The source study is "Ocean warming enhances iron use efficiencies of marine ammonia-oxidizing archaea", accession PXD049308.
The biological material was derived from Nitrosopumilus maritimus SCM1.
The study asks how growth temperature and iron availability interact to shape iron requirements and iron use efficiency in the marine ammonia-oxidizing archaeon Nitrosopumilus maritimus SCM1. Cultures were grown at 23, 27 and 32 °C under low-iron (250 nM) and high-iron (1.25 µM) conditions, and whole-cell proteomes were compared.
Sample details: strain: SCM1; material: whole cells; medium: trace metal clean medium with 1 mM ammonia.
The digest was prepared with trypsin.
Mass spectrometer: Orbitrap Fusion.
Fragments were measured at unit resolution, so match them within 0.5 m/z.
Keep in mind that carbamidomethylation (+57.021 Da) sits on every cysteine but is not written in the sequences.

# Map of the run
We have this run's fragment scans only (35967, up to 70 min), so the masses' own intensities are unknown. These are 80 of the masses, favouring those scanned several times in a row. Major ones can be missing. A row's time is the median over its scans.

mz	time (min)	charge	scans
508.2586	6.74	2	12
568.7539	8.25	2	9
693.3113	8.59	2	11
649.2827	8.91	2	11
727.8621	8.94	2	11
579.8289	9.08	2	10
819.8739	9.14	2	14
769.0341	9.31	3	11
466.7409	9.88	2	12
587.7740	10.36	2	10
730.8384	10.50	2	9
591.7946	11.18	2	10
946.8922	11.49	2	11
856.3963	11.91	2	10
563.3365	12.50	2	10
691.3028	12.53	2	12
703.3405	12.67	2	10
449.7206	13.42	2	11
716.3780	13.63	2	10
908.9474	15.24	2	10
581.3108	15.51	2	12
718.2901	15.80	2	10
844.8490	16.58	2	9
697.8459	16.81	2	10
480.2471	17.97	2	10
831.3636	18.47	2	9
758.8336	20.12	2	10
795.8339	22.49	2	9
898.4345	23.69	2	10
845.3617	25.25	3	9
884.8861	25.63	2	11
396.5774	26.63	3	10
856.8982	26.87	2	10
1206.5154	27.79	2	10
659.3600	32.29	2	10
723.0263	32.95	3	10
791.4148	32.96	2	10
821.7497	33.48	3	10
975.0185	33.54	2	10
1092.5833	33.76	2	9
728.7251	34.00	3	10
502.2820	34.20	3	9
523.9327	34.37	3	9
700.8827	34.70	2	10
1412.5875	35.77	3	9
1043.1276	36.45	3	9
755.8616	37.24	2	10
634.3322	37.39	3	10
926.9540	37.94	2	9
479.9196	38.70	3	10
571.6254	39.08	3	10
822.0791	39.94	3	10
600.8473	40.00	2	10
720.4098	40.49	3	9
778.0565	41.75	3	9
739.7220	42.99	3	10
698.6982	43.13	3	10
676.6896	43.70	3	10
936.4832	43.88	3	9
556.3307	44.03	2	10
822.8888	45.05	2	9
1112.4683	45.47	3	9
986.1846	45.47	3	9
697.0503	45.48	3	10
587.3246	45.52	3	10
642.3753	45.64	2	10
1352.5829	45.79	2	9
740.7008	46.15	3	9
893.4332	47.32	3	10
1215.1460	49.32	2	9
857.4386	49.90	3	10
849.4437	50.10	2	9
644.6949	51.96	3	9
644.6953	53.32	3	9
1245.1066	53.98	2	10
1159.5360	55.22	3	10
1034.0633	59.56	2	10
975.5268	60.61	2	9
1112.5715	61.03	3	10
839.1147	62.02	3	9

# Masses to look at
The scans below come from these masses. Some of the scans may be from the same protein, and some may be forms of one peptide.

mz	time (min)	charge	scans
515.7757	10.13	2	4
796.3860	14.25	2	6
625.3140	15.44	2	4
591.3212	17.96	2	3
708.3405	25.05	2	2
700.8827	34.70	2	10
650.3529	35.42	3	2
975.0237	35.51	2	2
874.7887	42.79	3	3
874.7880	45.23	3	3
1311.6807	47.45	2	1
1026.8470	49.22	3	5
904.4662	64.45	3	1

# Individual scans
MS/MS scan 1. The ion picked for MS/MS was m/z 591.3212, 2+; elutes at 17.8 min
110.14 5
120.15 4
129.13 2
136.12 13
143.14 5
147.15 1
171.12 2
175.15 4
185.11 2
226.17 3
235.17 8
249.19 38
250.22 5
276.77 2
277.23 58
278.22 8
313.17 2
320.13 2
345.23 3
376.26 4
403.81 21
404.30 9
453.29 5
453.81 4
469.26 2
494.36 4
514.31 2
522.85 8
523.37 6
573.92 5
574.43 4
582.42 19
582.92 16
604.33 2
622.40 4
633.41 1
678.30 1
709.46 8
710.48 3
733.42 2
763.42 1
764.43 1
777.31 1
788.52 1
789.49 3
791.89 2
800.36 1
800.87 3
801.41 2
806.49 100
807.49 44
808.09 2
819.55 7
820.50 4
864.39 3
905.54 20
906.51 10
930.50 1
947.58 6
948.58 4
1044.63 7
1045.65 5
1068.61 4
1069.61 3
Marked peaks: 175.15 y1; 494.36 y4; 622.40 y5; 709.46 y6; 806.49 y7; 403.81 y7++; 905.54 y8; 453.29 y8++; 1068.61 y9; 277.23 b2; 376.26 b3; 789.49 y7-NH3; 249.19 a2; 582.42 precursor-H2O++; 136.12 imm Y; 710.48 y6 isotope; 807.49 y7 isotope; 906.51 y8 isotope; 1069.61 y9 isotope
Putative peptide: IYVPSQGVYR
Conf.: 0.99

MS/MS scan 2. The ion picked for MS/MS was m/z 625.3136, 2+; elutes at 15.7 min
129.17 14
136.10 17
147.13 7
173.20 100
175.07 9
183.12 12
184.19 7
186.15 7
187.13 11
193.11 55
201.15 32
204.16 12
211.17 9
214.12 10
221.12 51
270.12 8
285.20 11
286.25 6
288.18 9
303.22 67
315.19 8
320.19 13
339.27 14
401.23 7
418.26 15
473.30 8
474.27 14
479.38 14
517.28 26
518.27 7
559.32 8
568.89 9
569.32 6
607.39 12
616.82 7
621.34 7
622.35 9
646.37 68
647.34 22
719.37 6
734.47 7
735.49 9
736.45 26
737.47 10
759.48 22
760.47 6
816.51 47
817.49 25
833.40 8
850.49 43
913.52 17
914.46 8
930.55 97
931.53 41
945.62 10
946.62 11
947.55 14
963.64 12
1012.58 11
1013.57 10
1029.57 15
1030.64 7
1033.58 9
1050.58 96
Marked peaks: 175.07 y1; 303.22 y2; 418.26 y3; 517.28 y4; 646.37 y5; 759.48 y6; 816.51 y7; 930.55 y8; 1029.57 y9; 221.12 b2; 320.19 b3; 947.55 b9; 285.20 y2-H2O; 401.23 y3-NH3; 913.52 y8-NH3; 1012.58 y9-NH3; 473.30 b5-H2O; 474.27 b5-NH3; 193.11 a2; 136.10 imm Y; 518.27 y4 isotope; 647.34 y5 isotope; 760.47 y6 isotope; 817.49 y7 isotope; 914.46 y8-NH3 isotope; 931.53 y8 isotope; 1030.64 y9 isotope
Putative peptide: GYVNGIEVDQR
Conf.: 0.99

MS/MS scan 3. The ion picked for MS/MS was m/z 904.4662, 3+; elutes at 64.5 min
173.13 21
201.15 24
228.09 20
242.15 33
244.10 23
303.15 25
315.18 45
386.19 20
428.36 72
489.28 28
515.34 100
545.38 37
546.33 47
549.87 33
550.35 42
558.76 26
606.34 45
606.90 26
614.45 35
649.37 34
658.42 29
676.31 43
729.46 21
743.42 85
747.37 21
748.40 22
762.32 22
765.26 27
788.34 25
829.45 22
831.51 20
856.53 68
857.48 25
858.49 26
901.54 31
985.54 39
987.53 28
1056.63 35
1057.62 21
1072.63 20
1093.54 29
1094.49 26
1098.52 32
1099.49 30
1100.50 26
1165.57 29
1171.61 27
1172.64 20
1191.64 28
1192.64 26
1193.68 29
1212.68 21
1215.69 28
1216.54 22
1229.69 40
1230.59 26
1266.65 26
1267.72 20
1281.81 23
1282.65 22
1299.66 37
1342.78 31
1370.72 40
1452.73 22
Marked peaks: 489.28 y5; 546.33 y6; 788.34 y8; 901.54 y9; 1215.69 y13; 242.15 b3; 747.37 b8; 1216.54 y13 isotope
Putative peptide: ALGTGLAYDETYAGIGSGIIELGPSTGK
Conf.: 0.90

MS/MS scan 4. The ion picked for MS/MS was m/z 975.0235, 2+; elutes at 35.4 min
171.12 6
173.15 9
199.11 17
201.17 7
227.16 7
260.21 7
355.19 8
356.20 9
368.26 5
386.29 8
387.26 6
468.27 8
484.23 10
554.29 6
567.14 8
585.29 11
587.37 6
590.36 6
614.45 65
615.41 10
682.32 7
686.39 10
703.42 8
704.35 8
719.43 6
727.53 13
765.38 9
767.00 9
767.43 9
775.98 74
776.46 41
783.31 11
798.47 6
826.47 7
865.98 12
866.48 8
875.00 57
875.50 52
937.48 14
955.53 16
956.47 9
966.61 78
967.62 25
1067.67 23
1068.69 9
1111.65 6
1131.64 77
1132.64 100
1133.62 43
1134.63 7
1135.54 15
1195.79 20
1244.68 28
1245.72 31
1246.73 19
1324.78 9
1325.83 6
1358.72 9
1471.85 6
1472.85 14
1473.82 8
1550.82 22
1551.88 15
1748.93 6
Marked peaks: 260.21 y2; 614.45 y5; 727.53 y6; 798.47 y7; 966.61 y9; 1067.67 y10; 1195.79 y11; 1324.78 y12; 1550.82 y14; 775.98 y14++; 826.47 y15++; 1748.93 y16; 875.00 y16++; 201.17 b2; 767.00 y14-H2O++; 865.98 y16-H2O++; 173.15 a2; 468.27 a5; 955.53 a9; 615.41 y5 isotope; 967.62 y9 isotope; 1068.69 y10 isotope; 1325.83 y12 isotope; 1551.88 y14 isotope
Putative peptide: TVPTPEEQTPAAIPAWIK
Conf.: 0.99

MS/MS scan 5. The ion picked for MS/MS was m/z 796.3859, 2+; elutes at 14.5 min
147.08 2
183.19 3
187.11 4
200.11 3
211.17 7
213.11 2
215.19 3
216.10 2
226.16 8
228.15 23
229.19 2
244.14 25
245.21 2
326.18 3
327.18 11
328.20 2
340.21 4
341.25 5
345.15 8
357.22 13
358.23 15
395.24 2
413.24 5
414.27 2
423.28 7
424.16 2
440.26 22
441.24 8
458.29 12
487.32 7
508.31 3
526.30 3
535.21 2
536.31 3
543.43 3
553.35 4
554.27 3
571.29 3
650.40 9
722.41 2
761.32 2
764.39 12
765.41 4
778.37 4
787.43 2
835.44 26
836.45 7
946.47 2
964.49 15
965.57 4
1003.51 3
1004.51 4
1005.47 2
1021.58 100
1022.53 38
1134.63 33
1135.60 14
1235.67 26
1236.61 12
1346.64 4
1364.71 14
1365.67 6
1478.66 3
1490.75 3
Marked peaks: 147.08 y1; 244.14 y2; 358.23 y3; 487.32 y4; 650.40 y5; 764.39 y6; 835.44 y7; 964.49 y8; 1021.58 y9; 1134.63 y10; 1235.67 y11; 1364.71 y12; 1478.66 y13; 228.15 b2; 357.22 b3; 458.29 b4; 571.29 b5; 226.16 y2-H2O; 341.25 y3-NH3; 946.47 y8-H2O; 1003.51 y9-H2O; 1004.51 y9-NH3; 1346.64 y12-H2O; 211.17 b2-NH3; 440.26 b4-H2O; 553.35 b5-H2O; 200.11 a2; 543.43 a5; 787.43 precursor-H2O++; 765.41 y6 isotope; 836.45 y7 isotope; 965.57 y8 isotope; 1005.47 y9-NH3 isotope; 1022.53 y9 isotope; 1135.60 y10 isotope; 1236.61 y11 isotope; 1365.67 y12 isotope
Putative peptide: INETLGEANYENPK
Conf.: 0.99

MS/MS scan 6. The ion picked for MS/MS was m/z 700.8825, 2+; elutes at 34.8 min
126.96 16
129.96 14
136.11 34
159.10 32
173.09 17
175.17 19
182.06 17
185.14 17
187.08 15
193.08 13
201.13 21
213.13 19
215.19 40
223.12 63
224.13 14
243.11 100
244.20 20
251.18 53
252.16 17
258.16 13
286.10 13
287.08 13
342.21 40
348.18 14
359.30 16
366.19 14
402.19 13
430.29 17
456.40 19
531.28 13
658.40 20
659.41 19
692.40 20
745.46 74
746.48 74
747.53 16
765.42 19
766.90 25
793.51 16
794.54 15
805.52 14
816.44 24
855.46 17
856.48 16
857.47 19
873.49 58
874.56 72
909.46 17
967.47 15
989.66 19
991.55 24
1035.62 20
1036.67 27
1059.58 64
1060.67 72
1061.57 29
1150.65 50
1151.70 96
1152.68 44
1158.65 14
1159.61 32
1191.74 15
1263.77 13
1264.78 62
Marked peaks: 175.17 y1; 359.30 y3; 658.40 y6; 745.46 y7; 873.49 y8; 1059.58 y9; 1158.65 y10; 243.11 b2; 342.21 b3; 855.46 y8-H2O; 215.19 a2; 159.10 imm W
Putative peptide: IEVWQSGELLAR
Conf.: 0.99

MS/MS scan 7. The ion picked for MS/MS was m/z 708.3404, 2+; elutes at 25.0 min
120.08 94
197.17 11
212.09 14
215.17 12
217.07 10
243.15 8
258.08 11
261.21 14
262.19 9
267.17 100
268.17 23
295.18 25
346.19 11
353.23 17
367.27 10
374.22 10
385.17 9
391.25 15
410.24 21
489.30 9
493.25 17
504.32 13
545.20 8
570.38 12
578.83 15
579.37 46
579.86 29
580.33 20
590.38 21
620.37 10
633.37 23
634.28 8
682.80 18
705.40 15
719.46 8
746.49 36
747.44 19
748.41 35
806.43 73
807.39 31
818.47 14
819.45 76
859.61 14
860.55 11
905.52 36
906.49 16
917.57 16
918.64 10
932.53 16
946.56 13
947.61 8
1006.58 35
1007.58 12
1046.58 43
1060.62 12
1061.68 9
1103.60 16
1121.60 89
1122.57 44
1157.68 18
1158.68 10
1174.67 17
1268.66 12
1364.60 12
Marked peaks: 262.19 y2; 489.30 y4; 590.38 y5; 705.40 y6; 353.23 y6++; 806.43 y7; 905.52 y8; 1006.58 y9; 1121.60 y10; 1268.66 y11; 295.18 b2; 410.24 b3; 1103.60 y10-H2O; 493.25 b4-H2O; 267.17 a2; 807.39 y7 isotope; 906.49 y8 isotope; 1007.58 y9 isotope; 1122.57 y10 isotope
Putative peptide: FFDTVTDTNLDK
Conf.: 0.99

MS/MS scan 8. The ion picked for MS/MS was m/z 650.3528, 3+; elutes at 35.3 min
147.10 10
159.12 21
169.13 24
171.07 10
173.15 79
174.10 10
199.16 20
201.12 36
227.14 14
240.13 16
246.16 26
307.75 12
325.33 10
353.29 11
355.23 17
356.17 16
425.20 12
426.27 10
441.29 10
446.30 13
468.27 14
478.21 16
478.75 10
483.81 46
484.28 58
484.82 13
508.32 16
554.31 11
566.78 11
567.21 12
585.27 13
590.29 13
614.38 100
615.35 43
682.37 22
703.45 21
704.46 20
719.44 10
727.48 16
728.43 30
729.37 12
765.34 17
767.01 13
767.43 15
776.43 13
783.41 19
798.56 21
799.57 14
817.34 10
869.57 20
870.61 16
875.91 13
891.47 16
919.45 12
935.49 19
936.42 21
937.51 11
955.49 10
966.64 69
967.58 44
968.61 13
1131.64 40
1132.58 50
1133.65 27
Same neutral mass as scan 4, in a different charge state and at about the same time. Recurring here: scan 4's b2, y5, y6, y7 and y9.
Marked peaks: 147.10 y1; 446.30 y3; 614.38 y5; 307.75 y5++; 727.48 y6; 798.56 y7; 869.57 y8; 966.64 y9; 484.28 y9++; 201.12 b2; 173.15 a2; 159.12 imm W; 615.35 y5 isotope; 799.57 y7 isotope; 967.58 y9 isotope
Putative peptide: TVPTPEEQTPAAIPAWIK
Conf.: 0.90

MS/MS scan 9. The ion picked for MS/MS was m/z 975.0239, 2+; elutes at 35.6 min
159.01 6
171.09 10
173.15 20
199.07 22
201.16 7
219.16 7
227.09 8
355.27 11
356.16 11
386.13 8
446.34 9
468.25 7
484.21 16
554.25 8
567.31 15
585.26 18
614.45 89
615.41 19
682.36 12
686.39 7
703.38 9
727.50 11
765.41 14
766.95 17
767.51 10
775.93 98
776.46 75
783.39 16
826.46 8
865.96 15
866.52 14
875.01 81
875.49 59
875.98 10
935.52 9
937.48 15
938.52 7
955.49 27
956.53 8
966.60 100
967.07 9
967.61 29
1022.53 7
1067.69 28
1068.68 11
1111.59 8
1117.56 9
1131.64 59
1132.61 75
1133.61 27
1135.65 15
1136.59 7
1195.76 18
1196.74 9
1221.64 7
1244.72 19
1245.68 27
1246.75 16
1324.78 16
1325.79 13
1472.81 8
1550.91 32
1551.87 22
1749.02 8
The same precursor as scan 4 and at about the same time. Shared peaks include that scan's y10, y11, y12, y14, y14++, y15++, y16 and y16++.
Marked peaks: 446.34 y3; 614.45 y5; 727.50 y6; 966.60 y9; 1067.69 y10; 1195.76 y11; 1324.78 y12; 1550.91 y14; 775.93 y14++; 826.46 y15++; 1749.02 y16; 875.01 y16++; 201.16 b2; 766.95 y14-H2O++; 173.15 a2; 468.25 a5; 955.49 a9; 159.01 imm W; 615.41 y5 isotope; 1068.68 y10 isotope; 1196.74 y11 isotope; 1325.79 y12 isotope; 1551.87 y14 isotope
Putative peptide: TVPTPEEQTPAAIPAWIK
Conf.: 0.99

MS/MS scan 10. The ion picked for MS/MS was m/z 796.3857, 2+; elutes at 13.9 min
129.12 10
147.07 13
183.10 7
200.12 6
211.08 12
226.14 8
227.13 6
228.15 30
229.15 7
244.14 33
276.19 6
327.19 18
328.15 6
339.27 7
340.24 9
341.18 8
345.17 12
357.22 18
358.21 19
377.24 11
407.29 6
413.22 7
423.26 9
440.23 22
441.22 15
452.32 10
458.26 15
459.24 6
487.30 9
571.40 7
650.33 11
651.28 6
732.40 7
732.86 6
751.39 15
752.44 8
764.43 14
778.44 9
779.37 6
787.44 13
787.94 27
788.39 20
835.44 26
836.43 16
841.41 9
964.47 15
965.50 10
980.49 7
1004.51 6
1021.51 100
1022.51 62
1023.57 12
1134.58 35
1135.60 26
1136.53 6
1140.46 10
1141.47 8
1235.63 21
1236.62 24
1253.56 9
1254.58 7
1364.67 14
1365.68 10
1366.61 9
Same precursor as scan 5. The peaks in common include scan 5's y5, y6, y7, y8, y9, y10, y11 and y12.
Marked peaks: 147.07 y1; 244.14 y2; 358.21 y3; 487.30 y4; 650.33 y5; 764.43 y6; 835.44 y7; 964.47 y8; 1021.51 y9; 1134.58 y10; 1235.63 y11; 1364.67 y12; 228.15 b2; 357.22 b3; 458.26 b4; 571.40 b5; 129.12 y1-H2O; 226.14 y2-H2O; 1004.51 y9-NH3; 211.08 b2-NH3; 339.27 b3-H2O; 440.23 b4-H2O; 200.12 a2; 340.24 y3-H2O or b3-NH3; 787.44 precursor-H2O++; 459.24 b4 isotope; 651.28 y5 isotope; 836.43 y7 isotope; 965.50 y8 isotope; 1022.51 y9 isotope; 1135.60 y10 isotope; 1365.68 y12 isotope
Putative peptide: INETLGEANYENPK
Conf.: 0.99

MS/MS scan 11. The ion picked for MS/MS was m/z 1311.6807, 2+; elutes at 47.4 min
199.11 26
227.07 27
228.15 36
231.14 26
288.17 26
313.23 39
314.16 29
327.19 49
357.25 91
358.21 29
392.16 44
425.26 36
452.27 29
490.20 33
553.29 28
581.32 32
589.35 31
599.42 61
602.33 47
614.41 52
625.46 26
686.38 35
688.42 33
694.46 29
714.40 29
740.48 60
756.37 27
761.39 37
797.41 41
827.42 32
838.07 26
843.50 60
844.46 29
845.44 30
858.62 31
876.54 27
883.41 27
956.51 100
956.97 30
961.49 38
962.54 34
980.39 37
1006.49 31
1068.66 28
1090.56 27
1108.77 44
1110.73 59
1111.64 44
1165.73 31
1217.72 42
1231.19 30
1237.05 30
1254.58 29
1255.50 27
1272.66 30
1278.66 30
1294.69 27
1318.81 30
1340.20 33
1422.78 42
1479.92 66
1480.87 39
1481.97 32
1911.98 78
Marked peaks: 614.41 y5; 1272.66 y12; 1911.98 y19; 956.51 y19++; 357.25 b3; 1006.49 b9; 1254.58 y12-H2O; 756.37 y15-H2O++; 227.07 b2-NH3; 452.27 b4-H2O; 581.32 b5-NH3; 694.46 b6-NH3; 358.21 b3 isotope; 1255.50 y12-H2O isotope
Putative peptide: ENILQIPPTSAGEGTGSNEIPAWIK
Conf.: 0.60
Not ruled out: other (confidence 0.40)

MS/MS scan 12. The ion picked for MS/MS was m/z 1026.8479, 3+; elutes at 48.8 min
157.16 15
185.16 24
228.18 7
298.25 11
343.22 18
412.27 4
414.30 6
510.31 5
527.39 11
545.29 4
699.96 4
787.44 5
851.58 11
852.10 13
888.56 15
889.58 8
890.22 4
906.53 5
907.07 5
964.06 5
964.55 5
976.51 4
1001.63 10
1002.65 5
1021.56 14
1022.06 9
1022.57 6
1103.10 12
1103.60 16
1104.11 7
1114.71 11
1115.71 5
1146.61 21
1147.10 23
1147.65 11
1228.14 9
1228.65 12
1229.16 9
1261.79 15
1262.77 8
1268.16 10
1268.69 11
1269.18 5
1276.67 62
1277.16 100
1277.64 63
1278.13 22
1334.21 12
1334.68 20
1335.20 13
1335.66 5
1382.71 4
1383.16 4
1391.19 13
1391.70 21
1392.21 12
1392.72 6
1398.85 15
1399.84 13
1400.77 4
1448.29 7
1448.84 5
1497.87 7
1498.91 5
Marked peaks: 545.29 y4; 888.56 y7; 1001.63 y8; 1114.71 y9; 1261.79 y10; 1398.85 y11; 699.96 y11++; 1497.87 y12; 906.53 y15++; 964.06 y16++; 1021.56 y17++; 1103.10 y18++; 1228.14 y20++; 1276.67 y21++; 851.58 y21+++; 1334.21 y22++; 1391.19 y23++; 185.16 b2; 298.25 b3; 412.27 b4; 510.31 b5-NH3; 157.16 a2 or y1-H2O; 527.39 b5 or y4-H2O; 1146.61 y19++ or b20++; 889.58 y7 isotope; 1002.65 y8 isotope; 1115.71 y9 isotope; 1262.77 y10 isotope; 1399.84 y11 isotope; 1498.91 y12 isotope
Putative peptide: ALLNDPYSYDDTNVVHFLITNQELQR
Conf.: 0.99

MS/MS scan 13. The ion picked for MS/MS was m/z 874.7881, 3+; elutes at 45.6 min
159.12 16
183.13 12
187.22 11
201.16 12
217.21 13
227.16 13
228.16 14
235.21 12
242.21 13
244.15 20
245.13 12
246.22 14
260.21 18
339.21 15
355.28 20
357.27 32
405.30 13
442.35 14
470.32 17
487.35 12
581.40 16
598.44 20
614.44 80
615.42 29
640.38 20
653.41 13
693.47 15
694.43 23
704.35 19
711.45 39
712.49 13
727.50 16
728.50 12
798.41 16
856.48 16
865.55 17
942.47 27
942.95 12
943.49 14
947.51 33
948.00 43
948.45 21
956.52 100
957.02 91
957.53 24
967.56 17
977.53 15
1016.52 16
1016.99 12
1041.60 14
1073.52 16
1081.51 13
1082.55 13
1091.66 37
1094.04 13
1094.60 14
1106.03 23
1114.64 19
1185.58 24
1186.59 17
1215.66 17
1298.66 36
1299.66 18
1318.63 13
Marked peaks: 260.21 y2; 614.44 y5; 727.50 y6; 856.48 y7; 1114.64 y10; 1215.66 y11; 956.52 y19++; 244.15 b2; 357.27 b3; 470.32 b4; 598.44 b5; 711.45 b6; 704.35 b14++; 242.21 y2-H2O; 947.51 y19-H2O++; 227.16 b2-NH3; 339.21 b3-H2O; 693.47 b6-H2O; 694.43 b6-NH3; 442.35 a4; 159.12 imm W; 615.42 y5 isotope; 712.49 b6 isotope
Putative peptide: ENILQIPPTSAGEGTGSNEIPAWIK
Conf.: 0.99

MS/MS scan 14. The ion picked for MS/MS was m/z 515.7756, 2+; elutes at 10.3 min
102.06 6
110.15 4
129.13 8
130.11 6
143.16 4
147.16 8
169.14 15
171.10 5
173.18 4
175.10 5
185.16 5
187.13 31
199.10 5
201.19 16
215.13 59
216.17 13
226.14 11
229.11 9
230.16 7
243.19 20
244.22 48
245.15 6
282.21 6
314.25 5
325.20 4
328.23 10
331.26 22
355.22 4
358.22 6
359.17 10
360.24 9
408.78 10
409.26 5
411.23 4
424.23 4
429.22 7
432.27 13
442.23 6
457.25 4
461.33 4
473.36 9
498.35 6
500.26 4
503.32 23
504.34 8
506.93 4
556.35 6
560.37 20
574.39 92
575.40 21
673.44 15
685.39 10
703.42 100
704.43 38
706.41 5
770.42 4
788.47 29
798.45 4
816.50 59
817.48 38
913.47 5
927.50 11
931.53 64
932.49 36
Marked peaks: 147.16 y1; 244.22 y2; 331.26 y3; 432.27 y4; 503.32 y5; 574.39 y6; 703.42 y7; 816.50 y8; 408.78 y8++; 931.53 y9; 215.13 b2; 328.23 b3; 457.25 b4; 129.13 y1-H2O; 226.14 y2-H2O; 314.25 y3-NH3; 243.19 y5-H2O++; 556.35 y6-H2O; 685.39 y7-H2O; 798.45 y8-H2O; 913.47 y9-H2O; 187.13 a2; 429.22 a4; 506.93 precursor-H2O++; 504.34 y5 isotope; 575.40 y6 isotope; 704.43 y7 isotope; 817.48 y8 isotope; 932.49 y9 isotope
Putative peptide: VDIEAATSPK
Conf.: 0.99

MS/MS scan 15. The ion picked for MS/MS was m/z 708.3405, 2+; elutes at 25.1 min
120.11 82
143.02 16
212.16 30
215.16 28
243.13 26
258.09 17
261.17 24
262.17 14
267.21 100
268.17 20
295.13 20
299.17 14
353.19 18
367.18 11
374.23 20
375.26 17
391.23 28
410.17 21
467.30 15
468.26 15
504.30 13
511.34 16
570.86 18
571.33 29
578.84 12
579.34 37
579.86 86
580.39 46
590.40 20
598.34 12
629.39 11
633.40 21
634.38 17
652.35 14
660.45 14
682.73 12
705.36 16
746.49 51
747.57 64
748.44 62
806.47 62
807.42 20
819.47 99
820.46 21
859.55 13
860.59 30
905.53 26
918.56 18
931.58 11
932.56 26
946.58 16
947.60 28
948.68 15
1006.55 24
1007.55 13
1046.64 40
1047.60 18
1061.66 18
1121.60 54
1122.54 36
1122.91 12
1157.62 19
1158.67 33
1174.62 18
The same precursor as scan 7 and at about the same time. Shared peaks include scan 7's b3, y5, y6, y6++, y7, y8, y9 and y10.
Marked peaks: 590.40 y5; 705.36 y6; 353.19 y6++; 806.47 y7; 905.53 y8; 1006.55 y9; 1121.60 y10; 295.13 b2; 410.17 b3; 511.34 b4; 267.21 a2; 807.42 y7 isotope; 1007.55 y9 isotope; 1122.54 y10 isotope
Putative peptide: FFDTVTDTNLDK
Conf.: 0.99

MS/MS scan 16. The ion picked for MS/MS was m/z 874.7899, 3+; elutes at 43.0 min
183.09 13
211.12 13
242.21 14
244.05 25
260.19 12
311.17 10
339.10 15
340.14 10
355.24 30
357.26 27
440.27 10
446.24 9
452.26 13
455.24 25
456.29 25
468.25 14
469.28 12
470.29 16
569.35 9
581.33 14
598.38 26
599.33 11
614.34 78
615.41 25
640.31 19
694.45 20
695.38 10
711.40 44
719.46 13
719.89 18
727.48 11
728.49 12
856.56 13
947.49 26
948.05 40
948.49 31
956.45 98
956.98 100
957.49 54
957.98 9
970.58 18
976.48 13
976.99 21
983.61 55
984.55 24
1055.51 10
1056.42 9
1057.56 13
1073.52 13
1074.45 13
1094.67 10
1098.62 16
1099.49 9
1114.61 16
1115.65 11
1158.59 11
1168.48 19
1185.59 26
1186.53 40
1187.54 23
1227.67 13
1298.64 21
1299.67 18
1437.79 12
Same precursor as scan 13, but 3 min earlier. The peaks in common include scan 13's b5, b6, y2, y5, y6, y7, y10 and y19++.
Marked peaks: 260.19 y2; 446.24 y3; 614.34 y5; 727.48 y6; 856.56 y7; 970.58 y8; 1057.56 y9; 1114.61 y10; 956.45 y19++; 244.05 b2; 357.26 b3; 470.29 b4; 598.38 b5; 711.40 b6; 948.49 b19++; 242.21 y2-H2O; 947.49 y19-H2O++; 339.10 b3-H2O; 452.26 b4-H2O; 581.33 b5-NH3; 694.45 b6-NH3; 599.33 b5 isotope; 615.41 y5 isotope; 695.38 b6-NH3 isotope; 1115.65 y10 isotope
Putative peptide: ENILQIPPTSAGEGTGSNEIPAWIK
Conf.: 0.99

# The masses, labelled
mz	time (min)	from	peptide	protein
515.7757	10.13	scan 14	VDIEAATSPK	Peptidase (A9A1M9)
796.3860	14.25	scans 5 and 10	INETLGEANYENPK	Peptidase (A9A1M9)
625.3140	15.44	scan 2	GYVNGIEVDQR	Peptidase (A9A1M9)
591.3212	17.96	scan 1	IYVPSQGVYR	Peptidase (A9A1M9)
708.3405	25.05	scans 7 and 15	FFDTVTDTNLDK	Peptidase (A9A1M9)
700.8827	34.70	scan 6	IEVWQSGELLAR	Peptidase (A9A1M9)
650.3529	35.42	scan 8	TVPTPEEQTPAAIPAWIK	Peptidase (A9A1M9)
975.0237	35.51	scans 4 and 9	TVPTPEEQTPAAIPAWIK	Peptidase (A9A1M9)
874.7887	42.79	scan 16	ENILQIPPTSAGEGTGSNEIPAWIK	Peptidase (A9A1M9)
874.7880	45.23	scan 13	ENILQIPPTSAGEGTGSNEIPAWIK	Peptidase (A9A1M9)
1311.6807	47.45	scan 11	ENILQIPPTSAGEGTGSNEIPAWIK (uncertain)	Peptidase (A9A1M9), if the peptide is right
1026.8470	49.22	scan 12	ALLNDPYSYDDTNVVHFLITNQELQR	Peptidase (A9A1M9)
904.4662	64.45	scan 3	ALGTGLAYDETYAGIGSGIIELGPSTGK	Peptidase (A9A1M9)

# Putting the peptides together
- Scans 1, 2, 3, 4, 5, 6, 7, 8, 9, 10, 12, 13, 14, 15 and 16: 10 peptides of Peptidase (Nmar_1648, A9A1M9). These scans cover residues 71-82, 87-98, 176-185, 278-328, 430-439, 444-489 and 515-539 of its 572 residues. Scan 11 may belong here too.